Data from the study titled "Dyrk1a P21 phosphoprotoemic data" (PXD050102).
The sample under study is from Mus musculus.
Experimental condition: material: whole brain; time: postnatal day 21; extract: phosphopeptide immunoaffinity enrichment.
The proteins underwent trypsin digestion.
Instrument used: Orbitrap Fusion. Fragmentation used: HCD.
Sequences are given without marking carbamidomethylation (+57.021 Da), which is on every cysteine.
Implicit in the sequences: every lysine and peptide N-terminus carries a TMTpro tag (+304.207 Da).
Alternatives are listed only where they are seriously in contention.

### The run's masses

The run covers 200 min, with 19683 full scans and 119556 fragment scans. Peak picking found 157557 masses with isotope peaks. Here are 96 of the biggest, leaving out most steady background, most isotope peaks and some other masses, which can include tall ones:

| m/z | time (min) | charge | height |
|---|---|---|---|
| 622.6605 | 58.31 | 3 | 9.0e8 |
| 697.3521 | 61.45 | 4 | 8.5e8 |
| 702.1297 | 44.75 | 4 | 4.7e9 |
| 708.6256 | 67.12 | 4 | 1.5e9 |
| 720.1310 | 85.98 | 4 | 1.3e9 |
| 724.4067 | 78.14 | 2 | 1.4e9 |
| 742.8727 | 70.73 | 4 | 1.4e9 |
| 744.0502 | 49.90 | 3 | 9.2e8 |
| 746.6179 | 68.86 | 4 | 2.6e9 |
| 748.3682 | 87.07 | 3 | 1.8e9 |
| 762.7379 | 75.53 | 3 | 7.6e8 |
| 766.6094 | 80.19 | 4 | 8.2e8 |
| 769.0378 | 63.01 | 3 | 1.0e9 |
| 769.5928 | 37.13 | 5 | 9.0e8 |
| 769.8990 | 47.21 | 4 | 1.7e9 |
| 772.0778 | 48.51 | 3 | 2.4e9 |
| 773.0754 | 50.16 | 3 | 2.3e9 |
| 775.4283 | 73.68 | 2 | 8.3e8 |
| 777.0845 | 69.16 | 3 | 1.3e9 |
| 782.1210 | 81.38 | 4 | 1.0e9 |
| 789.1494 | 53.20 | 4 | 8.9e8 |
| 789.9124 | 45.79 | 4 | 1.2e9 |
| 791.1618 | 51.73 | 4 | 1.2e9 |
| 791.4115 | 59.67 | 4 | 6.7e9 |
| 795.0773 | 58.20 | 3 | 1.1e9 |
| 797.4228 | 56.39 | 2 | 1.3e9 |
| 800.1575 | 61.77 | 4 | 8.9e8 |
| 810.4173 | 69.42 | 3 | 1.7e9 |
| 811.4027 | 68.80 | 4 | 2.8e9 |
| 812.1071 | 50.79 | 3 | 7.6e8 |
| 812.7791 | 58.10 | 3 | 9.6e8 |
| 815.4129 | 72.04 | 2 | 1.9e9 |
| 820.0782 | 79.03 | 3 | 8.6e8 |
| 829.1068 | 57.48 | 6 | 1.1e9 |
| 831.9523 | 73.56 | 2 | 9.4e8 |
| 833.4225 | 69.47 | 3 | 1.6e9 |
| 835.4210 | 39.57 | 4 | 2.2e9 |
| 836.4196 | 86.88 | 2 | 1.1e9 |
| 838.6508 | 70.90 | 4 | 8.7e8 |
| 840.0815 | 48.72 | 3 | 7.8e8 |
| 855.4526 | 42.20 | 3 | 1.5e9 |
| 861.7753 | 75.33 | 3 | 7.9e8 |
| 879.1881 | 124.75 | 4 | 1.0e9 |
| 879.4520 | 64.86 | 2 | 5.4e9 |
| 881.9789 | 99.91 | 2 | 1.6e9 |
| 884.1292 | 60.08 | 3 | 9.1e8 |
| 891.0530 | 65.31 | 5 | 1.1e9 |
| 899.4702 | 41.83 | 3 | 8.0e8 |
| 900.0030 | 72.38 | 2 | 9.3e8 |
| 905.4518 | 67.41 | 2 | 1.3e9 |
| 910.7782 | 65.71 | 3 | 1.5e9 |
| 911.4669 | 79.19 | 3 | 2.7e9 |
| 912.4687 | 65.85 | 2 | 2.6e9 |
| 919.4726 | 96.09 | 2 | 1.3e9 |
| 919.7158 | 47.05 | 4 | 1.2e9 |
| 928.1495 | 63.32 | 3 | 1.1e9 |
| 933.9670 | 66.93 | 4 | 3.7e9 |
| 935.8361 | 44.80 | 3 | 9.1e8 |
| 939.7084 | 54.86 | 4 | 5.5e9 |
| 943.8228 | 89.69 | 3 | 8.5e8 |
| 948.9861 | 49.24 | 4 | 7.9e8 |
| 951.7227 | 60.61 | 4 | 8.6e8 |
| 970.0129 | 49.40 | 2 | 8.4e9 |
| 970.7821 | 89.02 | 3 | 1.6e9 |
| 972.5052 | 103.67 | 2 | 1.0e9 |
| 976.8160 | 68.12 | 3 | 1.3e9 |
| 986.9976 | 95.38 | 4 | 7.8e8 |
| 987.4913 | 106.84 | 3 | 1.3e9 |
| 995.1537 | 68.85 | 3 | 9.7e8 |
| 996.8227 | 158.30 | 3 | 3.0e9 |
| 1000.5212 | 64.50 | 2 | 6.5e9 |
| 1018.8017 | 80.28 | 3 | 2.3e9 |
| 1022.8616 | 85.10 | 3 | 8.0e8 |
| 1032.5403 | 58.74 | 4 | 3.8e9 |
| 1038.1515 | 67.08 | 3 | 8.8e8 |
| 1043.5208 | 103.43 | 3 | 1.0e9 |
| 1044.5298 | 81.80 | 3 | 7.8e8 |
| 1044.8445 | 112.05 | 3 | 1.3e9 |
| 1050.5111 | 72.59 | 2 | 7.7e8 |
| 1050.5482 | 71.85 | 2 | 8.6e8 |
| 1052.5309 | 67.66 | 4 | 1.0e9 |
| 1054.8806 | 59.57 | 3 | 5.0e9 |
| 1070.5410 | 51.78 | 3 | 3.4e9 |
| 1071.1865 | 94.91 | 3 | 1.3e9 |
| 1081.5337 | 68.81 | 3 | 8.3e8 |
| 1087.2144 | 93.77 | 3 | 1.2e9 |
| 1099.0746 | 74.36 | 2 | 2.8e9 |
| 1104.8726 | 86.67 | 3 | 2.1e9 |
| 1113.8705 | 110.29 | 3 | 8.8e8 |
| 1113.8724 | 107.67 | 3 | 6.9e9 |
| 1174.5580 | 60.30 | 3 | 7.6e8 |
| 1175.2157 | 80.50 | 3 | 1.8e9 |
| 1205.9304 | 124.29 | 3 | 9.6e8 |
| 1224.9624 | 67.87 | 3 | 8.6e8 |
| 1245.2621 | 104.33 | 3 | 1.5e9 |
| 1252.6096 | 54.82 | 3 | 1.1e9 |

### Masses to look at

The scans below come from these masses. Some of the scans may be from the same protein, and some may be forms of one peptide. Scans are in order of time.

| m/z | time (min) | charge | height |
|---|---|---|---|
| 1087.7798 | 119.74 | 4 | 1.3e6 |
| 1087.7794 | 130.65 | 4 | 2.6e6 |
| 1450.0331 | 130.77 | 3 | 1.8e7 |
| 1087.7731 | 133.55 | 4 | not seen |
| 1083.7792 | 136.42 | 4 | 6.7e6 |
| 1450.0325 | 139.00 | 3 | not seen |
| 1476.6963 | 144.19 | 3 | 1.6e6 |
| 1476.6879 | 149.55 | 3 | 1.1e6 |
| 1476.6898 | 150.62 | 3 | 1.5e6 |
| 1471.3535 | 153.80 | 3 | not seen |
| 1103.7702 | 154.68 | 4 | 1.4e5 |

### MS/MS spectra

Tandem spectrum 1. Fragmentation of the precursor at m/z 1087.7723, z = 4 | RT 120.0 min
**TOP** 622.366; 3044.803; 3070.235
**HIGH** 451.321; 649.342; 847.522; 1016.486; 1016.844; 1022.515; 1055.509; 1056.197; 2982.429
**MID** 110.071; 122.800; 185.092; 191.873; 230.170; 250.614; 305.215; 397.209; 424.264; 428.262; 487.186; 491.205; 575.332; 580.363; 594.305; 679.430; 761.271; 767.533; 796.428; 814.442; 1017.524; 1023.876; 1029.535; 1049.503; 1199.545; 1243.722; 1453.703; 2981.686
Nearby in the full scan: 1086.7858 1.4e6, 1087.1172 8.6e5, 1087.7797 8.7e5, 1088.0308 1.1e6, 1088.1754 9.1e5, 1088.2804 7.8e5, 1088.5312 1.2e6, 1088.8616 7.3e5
Assignment: GHDLSPLASDILTNTSGSM(ox)DEGDDY(ph)LPPTTPAVEK (very weak, 20%); GHDLSPLASDILTNTS(ph)GSM(ox)DEGDDYLPPTTPAVEK (very weak, 15%); GHDLSPLASDILTNTSGS(ph)M(ox)DEGDDYLPPTTPAVEK (very weak, 15%); GHDLSPLASDILT(ph)NTSGSM(ox)DEGDDYLPPTTPAVEK (very weak, 5%)
Protein: Microtubule-associated protein 2 (Map2, P20357), if the peptide is right
Peak assignments, assuming the first: {"imm. H": 110.071, "tag ion": 305.215, "int PPTT": 397.209, "y5^2": 424.264, "y1": 451.321, "y2": 580.363, "y9^2": 622.366, "b10^2": 649.342, "y3": 679.430, "b5-18": 796.428, "b5": 814.442, "y5": 847.522, "y9": 1243.722}

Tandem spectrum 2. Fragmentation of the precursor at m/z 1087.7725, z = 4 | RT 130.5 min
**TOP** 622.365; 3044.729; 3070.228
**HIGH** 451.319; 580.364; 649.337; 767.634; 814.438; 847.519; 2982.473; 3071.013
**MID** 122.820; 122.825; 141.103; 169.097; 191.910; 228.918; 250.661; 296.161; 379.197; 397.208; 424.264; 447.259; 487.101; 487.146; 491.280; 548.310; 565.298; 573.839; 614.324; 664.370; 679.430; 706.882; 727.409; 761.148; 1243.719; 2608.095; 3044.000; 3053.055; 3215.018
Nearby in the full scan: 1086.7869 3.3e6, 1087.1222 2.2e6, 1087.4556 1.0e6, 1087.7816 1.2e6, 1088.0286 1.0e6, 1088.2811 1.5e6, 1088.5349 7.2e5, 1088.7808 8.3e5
Assignment: GHDLSPLASDILTNTS(ph)GSM(ox)DEGDDYLPPTTPAVEK (very weak, 25%); GHDLSPLASDILTNTSGS(ph)M(ox)DEGDDYLPPTTPAVEK (very weak, 25%); GHDLSPLASDILTNTSGSM(ox)DEGDDY(ph)LPPTTPAVEK (very weak, 15%); GHDLSPLASDILT(ph)NTSGSM(ox)DEGDDYLPPTTPAVEK (very weak, 15%)
Protein: Microtubule-associated protein 2 (Map2, P20357), if the peptide is right
Peak assignments, assuming the first: {"int PA-28": 141.103, "int PA": 169.097, "int PPT": 296.161, "int PPTT": 397.208, "y5^2": 424.264, "y1": 451.319, "b8^2": 548.310, "int PPTTPA": 565.298, "y8^2": 573.839, "y2": 580.364, "b3": 614.324, "y9^2": 622.365, "b10^2": 649.337, "y3": 679.430, "b4": 727.409, "b5": 814.438, "y5": 847.519, "y9": 1243.719}

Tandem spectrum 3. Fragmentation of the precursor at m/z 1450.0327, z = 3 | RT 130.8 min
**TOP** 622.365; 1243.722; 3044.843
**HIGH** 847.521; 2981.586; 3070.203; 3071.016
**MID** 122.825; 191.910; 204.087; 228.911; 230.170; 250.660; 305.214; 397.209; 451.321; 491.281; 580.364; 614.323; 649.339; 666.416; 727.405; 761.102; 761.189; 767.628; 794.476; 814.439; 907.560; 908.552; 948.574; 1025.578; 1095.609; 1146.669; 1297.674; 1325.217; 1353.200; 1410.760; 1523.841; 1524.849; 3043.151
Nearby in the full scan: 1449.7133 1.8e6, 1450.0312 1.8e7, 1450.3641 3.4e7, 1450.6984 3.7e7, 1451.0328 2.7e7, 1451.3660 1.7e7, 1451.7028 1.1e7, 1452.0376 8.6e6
Assignment: GHDLSPLASDILTNTS(ph)GSM(ox)DEGDDYLPPTTPAVEK (very weak, 30%); GHDLSPLASDILTNTSGS(ph)M(ox)DEGDDYLPPTTPAVEK (very weak, 30%); GHDLSPLASDILT(ph)NTSGSM(ox)DEGDDYLPPTTPAVEK (very weak, 15%); GHDLSPLASDILTNT(ph)SGSM(ox)DEGDDYLPPTTPAVEK (very weak, 15%)
Protein: Microtubule-associated protein 2 (Map2, P20357)
Peak assignments, assuming the first: {"tag ion": 305.214, "int PPTT": 397.209, "y1": 451.321, "y2": 580.364, "b3": 614.323, "y9^2": 622.365, "b10^2": 649.339, "b4": 727.405, "b5": 814.439, "y5": 847.521, "y6": 948.574, "b8": 1095.609, "y8": 1146.669, "y9": 1243.722, "b10": 1297.674, "b11": 1410.760, "b12": 1523.841, "b12 13C": 1524.849}

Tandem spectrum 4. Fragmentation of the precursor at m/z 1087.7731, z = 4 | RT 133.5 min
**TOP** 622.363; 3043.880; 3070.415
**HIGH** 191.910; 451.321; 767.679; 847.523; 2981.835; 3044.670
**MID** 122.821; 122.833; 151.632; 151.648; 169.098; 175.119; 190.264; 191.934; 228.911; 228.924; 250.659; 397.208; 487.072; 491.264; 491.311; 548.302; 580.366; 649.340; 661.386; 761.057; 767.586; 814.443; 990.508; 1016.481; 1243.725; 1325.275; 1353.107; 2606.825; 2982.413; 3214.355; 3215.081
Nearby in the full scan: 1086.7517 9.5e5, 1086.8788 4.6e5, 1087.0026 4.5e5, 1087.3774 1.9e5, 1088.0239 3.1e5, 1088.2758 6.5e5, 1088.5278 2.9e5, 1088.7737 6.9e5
Assignment: GHDLSPLASDILTNTSGSM(ox)DEGDDY(ph)LPPTTPAVEK (very weak, 30%); GHDLSPLASDILTNTS(ph)GSM(ox)DEGDDYLPPTTPAVEK (very weak, 10%); GHDLSPLASDILTNTSGS(ph)M(ox)DEGDDYLPPTTPAVEK (very weak, 10%); GHDLSPLASDILT(ph)NTSGSM(ox)DEGDDYLPPTTPAVEK (very weak, 5%)
Protein: Microtubule-associated protein 2 (Map2, P20357), if the peptide is right
Peak assignments, assuming the first: {"int PPTT": 397.208, "y1": 451.321, "b8^2": 548.302, "y2": 580.366, "y9^2": 622.363, "b10^2": 649.340, "b5": 814.443, "y5": 847.523, "y9": 1243.725}

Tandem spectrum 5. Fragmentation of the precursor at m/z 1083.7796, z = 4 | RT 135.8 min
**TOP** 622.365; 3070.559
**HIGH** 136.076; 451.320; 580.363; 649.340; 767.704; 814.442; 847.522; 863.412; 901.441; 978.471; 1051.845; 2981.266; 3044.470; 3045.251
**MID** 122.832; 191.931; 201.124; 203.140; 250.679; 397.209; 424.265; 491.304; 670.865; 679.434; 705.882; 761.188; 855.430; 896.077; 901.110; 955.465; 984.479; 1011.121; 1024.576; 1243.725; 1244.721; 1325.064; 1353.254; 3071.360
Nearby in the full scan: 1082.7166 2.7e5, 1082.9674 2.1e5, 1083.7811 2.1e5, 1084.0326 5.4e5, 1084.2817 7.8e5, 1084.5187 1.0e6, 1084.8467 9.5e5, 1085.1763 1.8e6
Assignment: GHDLSPLASDILTNTSGSMDEGDDY(ph)LPPTTPAVEK (very weak, 30%); GHDLSPLASDILTNTS(ph)GSMDEGDDYLPPTTPAVEK (very weak, 20%); GHDLSPLASDILTNTSGS(ph)MDEGDDYLPPTTPAVEK (very weak, 20%); GHDLSPLASDILTNT(ph)SGSMDEGDDYLPPTTPAVEK (very weak, 10%)
Protein: Microtubule-associated protein 2 (Map2, P20357), if the peptide is right
Peak assignments, assuming the first: {"imm. Y": 136.076, "int LS": 201.124, "int PPTT": 397.209, "y5^2": 424.265, "y1": 451.320, "y2": 580.363, "y9^2": 622.365, "b10^2": 649.340, "y3": 679.434, "b11^2": 705.882, "b5": 814.442, "y5": 847.522, "b7": 1024.576, "y9": 1243.725, "y9 13C": 1244.721, "b26-18": 3071.360}

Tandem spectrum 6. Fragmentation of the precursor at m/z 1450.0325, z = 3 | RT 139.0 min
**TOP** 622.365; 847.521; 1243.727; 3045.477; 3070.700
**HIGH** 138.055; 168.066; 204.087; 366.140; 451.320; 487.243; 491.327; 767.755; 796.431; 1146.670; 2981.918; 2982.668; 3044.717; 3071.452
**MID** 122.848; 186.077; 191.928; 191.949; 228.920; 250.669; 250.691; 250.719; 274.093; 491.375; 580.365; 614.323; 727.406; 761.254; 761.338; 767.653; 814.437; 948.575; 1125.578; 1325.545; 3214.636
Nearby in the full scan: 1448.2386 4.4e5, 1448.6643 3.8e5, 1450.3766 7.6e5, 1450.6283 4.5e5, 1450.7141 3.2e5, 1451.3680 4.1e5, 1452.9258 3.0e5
Assignment: GHDLSPLAS(ph)DILTNTSGSM(ox)DEGDDYLPPTTPAVEK (very weak, 20%); GHDLSPLASDILTNTS(ph)GSM(ox)DEGDDYLPPTTPAVEK (very weak, 20%); GHDLSPLASDILTNTSGS(ph)M(ox)DEGDDYLPPTTPAVEK (very weak, 20%); GHDLSPLASDILT(ph)NTSGSM(ox)DEGDDYLPPTTPAVEK (very weak, 10%)
Protein: Microtubule-associated protein 2 (Map2, P20357), if the peptide is right
Peak assignments, assuming the first: {"y1": 451.320, "y2": 580.365, "b3": 614.323, "y9^2": 622.365, "b4": 727.406, "b5-18": 796.431, "b5": 814.437, "y5": 847.521, "y6": 948.575, "y8": 1146.670, "y9": 1243.727}

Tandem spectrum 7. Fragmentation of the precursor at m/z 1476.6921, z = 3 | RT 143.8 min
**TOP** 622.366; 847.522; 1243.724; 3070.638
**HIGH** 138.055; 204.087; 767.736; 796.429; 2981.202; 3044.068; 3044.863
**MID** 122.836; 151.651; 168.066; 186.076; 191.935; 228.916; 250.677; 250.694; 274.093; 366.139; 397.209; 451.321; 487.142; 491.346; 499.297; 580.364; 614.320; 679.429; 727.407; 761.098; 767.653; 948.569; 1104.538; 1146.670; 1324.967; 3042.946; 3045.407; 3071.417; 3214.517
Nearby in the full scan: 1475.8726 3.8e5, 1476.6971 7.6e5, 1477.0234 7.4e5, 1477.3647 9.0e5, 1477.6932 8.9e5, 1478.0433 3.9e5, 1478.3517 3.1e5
Assignment: GHDLS(ph)PLASDILTNTS(ph)GSM(ox)DEGDDYLPPTTPAVEK (very weak, 25%); GHDLS(ph)PLASDILTNTSGS(ph)M(ox)DEGDDYLPPTTPAVEK (very weak, 20%); GHDLS(ph)PLAS(ph)DILTNTSGSM(ox)DEGDDYLPPTTPAVEK (very weak, 20%); GHDLS(ph)PLASDILTNT(ph)SGSM(ox)DEGDDYLPPTTPAVEK (very weak, 10%)
Protein: Microtubule-associated protein 2 (Map2, P20357), if the peptide is right
Peak assignments, assuming the first: {"int PPTT": 397.209, "y1": 451.321, "b2": 499.297, "y2": 580.364, "b3": 614.320, "y9^2": 622.366, "y3": 679.429, "b4": 727.407, "b5-98": 796.429, "y5": 847.522, "y6": 948.569, "b7": 1104.538, "y8": 1146.670, "y9": 1243.724}

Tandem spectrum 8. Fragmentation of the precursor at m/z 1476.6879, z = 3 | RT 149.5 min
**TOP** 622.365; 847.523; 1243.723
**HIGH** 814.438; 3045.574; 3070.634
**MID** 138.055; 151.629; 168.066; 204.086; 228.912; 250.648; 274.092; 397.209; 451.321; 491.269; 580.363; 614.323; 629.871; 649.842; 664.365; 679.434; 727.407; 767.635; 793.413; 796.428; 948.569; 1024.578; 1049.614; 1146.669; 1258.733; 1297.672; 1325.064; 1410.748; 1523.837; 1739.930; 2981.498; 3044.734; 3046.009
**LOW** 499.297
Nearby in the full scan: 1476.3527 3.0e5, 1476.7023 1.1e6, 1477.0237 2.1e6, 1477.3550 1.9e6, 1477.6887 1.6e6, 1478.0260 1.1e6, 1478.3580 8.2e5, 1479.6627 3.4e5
Assignment: GHDLSPLASDILTNTS(ph)GS(ph)M(ox)DEGDDYLPPTTPAVEK (very weak, 20%); GHDLSPLASDILT(ph)NTS(ph)GSM(ox)DEGDDYLPPTTPAVEK (very weak, 10%); GHDLSPLASDILT(ph)NTSGS(ph)M(ox)DEGDDYLPPTTPAVEK (very weak, 10%); GHDLSPLASDILTNT(ph)SGS(ph)M(ox)DEGDDYLPPTTPAVEK (very weak, 10%)
Protein: Microtubule-associated protein 2 (Map2, P20357), if the peptide is right
Peak assignments, assuming the first: {"int PPTT": 397.209, "y1": 451.321, "b2": 499.297, "y2": 580.363, "b3": 614.323, "y9^2": 622.365, "y3": 679.434, "b4": 727.407, "b5-18": 796.428, "b5": 814.438, "y5": 847.523, "y6": 948.569, "b7": 1024.578, "y7": 1049.614, "y8": 1146.669, "y9": 1243.723, "b10": 1297.672, "b11": 1410.748, "b12": 1523.837}

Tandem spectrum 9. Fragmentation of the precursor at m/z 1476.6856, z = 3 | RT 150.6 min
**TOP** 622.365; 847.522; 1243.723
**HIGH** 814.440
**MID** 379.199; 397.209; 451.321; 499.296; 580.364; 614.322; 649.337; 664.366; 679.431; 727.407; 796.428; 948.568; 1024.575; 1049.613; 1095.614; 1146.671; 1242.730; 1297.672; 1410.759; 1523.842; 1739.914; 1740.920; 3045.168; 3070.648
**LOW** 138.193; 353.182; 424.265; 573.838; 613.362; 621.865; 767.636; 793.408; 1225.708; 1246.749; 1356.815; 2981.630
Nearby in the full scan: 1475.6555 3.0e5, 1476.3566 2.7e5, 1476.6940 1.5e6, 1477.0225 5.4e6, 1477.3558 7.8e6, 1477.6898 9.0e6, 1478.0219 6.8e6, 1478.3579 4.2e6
Assignment: GHDLSPLASDILTNTS(ph)GS(ph)M(ox)DEGDDYLPPTTPAVEK (very weak, 25%); GHDLSPLASDILT(ph)NTS(ph)GSM(ox)DEGDDYLPPTTPAVEK (very weak, 15%); GHDLSPLASDILT(ph)NTSGS(ph)M(ox)DEGDDYLPPTTPAVEK (very weak, 15%); GHDLSPLASDILTNT(ph)SGS(ph)M(ox)DEGDDYLPPTTPAVEK (very weak, 10%)
Protein: Microtubule-associated protein 2 (Map2, P20357), if the peptide is right
Peak assignments, assuming the first: {"int PPTT": 397.209, "y5^2": 424.265, "y1": 451.321, "b2": 499.296, "y8^2": 573.838, "y2": 580.364, "y9-18^2": 613.362, "b3": 614.322, "y9^2": 622.365, "b10^2": 649.337, "y3": 679.431, "b4": 727.407, "b5-18": 796.428, "b5": 814.440, "y5": 847.522, "y6": 948.568, "b7": 1024.575, "y7": 1049.613, "b8": 1095.614, "y8": 1146.671, "y9-18": 1225.708, "y9": 1243.723, "b10": 1297.672, "y10": 1356.815, "b11": 1410.759, "b12": 1523.842}

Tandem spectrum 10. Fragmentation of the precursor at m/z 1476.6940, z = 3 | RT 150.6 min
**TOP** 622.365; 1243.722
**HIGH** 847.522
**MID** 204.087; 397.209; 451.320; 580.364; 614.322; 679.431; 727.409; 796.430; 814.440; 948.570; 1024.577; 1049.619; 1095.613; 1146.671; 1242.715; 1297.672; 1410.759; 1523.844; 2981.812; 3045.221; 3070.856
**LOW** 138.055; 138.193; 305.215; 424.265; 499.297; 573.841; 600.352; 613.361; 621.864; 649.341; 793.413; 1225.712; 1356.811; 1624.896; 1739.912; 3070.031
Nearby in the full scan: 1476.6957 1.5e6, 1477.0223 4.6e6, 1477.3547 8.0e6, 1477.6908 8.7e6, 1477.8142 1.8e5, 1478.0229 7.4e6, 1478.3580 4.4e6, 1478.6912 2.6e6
Assignment: GHDLSPLASDILTNTS(ph)GS(ph)M(ox)DEGDDYLPPTTPAVEK (very weak, 35%); GHDLSPLASDILTNT(ph)SGS(ph)M(ox)DEGDDYLPPTTPAVEK (very weak, 20%); GHDLSPLASDILTNT(ph)S(ph)GSM(ox)DEGDDYLPPTTPAVEK (very weak, 20%); GHDLSPLASDILTNTS(ph)GSM(ox)DEGDDY(ph)LPPTTPAVEK (very weak, 5%)
Protein: Microtubule-associated protein 2 (Map2, P20357), if the peptide is right
Peak assignments, assuming the first: {"tag ion": 305.215, "int PPTT": 397.209, "y5^2": 424.265, "y1": 451.320, "b2": 499.297, "y8^2": 573.841, "y2": 580.364, "y9-18^2": 613.361, "b3": 614.322, "y9^2": 622.365, "b10^2": 649.341, "y3": 679.431, "b4": 727.409, "b5-18": 796.430, "b5": 814.440, "y5": 847.522, "y6": 948.570, "b7": 1024.577, "y7": 1049.619, "b8": 1095.613, "y8": 1146.671, "y9-18": 1225.712, "y9": 1243.722, "b10": 1297.672, "y10": 1356.811, "b11": 1410.759, "b12": 1523.844, "b13": 1624.896}

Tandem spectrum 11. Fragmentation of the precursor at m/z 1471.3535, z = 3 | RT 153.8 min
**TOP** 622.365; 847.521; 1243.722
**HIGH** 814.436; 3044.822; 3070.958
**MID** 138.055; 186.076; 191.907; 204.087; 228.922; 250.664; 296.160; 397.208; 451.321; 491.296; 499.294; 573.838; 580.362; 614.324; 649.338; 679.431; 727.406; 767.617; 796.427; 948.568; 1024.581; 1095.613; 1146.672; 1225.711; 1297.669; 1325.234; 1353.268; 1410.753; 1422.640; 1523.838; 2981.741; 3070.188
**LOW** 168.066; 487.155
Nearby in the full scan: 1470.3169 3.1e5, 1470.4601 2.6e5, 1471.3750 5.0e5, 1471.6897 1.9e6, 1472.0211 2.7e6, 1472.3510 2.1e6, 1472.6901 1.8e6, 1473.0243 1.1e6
Assignment: GHDLSPLASDILTNTS(ph)GS(ph)MDEGDDYLPPTTPAVEK (very weak, 25%); GHDLSPLASDILTNT(ph)SGS(ph)MDEGDDYLPPTTPAVEK (very weak, 10%); GHDLSPLASDILTNT(ph)S(ph)GSMDEGDDYLPPTTPAVEK (very weak, 10%); GHDLSPLASDILT(ph)NTS(ph)GSMDEGDDYLPPTTPAVEK (very weak, 10%)
Protein: Microtubule-associated protein 2 (Map2, P20357), if the peptide is right
Peak assignments, assuming the first: {"int PPT": 296.160, "int PPTT": 397.208, "y1": 451.321, "b2": 499.294, "y8^2": 573.838, "y2": 580.362, "b3": 614.324, "y9^2": 622.365, "b10^2": 649.338, "y3": 679.431, "b4": 727.406, "b5-18": 796.427, "b5": 814.436, "y5": 847.521, "y6": 948.568, "b7": 1024.581, "b8": 1095.613, "y8": 1146.672, "y9-18": 1225.711, "y9": 1243.722, "b10": 1297.669, "b11": 1410.753, "b12": 1523.838}

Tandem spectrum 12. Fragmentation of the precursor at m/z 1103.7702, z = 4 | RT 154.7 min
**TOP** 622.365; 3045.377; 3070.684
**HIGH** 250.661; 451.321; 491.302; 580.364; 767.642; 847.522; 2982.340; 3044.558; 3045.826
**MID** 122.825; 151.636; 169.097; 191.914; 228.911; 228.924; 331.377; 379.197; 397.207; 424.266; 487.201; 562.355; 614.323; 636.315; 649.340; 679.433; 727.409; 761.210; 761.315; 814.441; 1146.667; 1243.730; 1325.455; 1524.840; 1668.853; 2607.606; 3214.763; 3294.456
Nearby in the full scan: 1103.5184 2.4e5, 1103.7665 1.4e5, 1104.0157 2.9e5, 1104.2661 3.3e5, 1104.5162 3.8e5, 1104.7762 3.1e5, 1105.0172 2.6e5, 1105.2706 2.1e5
Assignment: GHDLSPLASDILTNTS(ph)GS(ph)MDEGDDYLPPTTPAVEK (very weak, 20%); GHDLSPLASDILT(ph)NTS(ph)GSMDEGDDYLPPTTPAVEK (very weak, 10%); GHDLSPLASDILT(ph)NTSGS(ph)MDEGDDYLPPTTPAVEK (very weak, 10%); GHDLSPLASDILTNT(ph)SGS(ph)MDEGDDYLPPTTPAVEK (very weak, 10%)
Protein: Microtubule-associated protein 2 (Map2, P20357), if the peptide is right
Peak assignments, assuming the first: {"int PPTT": 397.207, "y5^2": 424.266, "y1": 451.321, "y2-18": 562.355, "y2": 580.364, "b3": 614.323, "y9^2": 622.365, "b10^2": 649.340, "y3": 679.433, "b4": 727.409, "b5": 814.441, "y5": 847.522, "y8": 1146.667, "y9": 1243.730}

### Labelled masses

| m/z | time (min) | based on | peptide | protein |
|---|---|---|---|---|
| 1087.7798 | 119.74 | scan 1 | GHDLSPLASDILTNTSGSM(ox)DEGDDY(ph)LPPTTPAVEK (only a guess) | Map2, if the peptide is right |
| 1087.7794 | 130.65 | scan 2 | GHDLSPLASDILTNTS(ph)GSM(ox)DEGDDYLPPTTPAVEK (only a guess) | Map2, if the peptide is right |
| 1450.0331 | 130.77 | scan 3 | GHDLSPLASDILTNTS(ph)GSM(ox)DEGDDYLPPTTPAVEK (site uncertain) | Map2 |
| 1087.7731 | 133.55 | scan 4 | GHDLSPLASDILTNTSGSM(ox)DEGDDY(ph)LPPTTPAVEK (only a guess) | Map2, if the peptide is right |
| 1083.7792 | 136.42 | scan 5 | GHDLSPLASDILTNTSGSMDEGDDY(ph)LPPTTPAVEK (only a guess) | Map2, if the peptide is right |
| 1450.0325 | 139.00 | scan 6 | GHDLSPLAS(ph)DILTNTSGSM(ox)DEGDDYLPPTTPAVEK (only a guess) | Map2, if the peptide is right |
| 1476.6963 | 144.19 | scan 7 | GHDLS(ph)PLASDILTNTS(ph)GSM(ox)DEGDDYLPPTTPAVEK (only a guess) | Map2, if the peptide is right |
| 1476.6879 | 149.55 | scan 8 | GHDLSPLASDILTNTS(ph)GS(ph)M(ox)DEGDDYLPPTTPAVEK (only a guess) | Map2, if the peptide is right |
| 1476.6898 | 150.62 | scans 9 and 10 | GHDLSPLASDILTNTS(ph)GS(ph)M(ox)DEGDDYLPPTTPAVEK (only a guess) | Map2, if the peptide is right |
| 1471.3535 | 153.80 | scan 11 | GHDLSPLASDILTNTS(ph)GS(ph)MDEGDDYLPPTTPAVEK (only a guess) | Map2, if the peptide is right |
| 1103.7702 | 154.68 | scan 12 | GHDLSPLASDILTNTS(ph)GS(ph)MDEGDDYLPPTTPAVEK (only a guess) | Map2, if the peptide is right |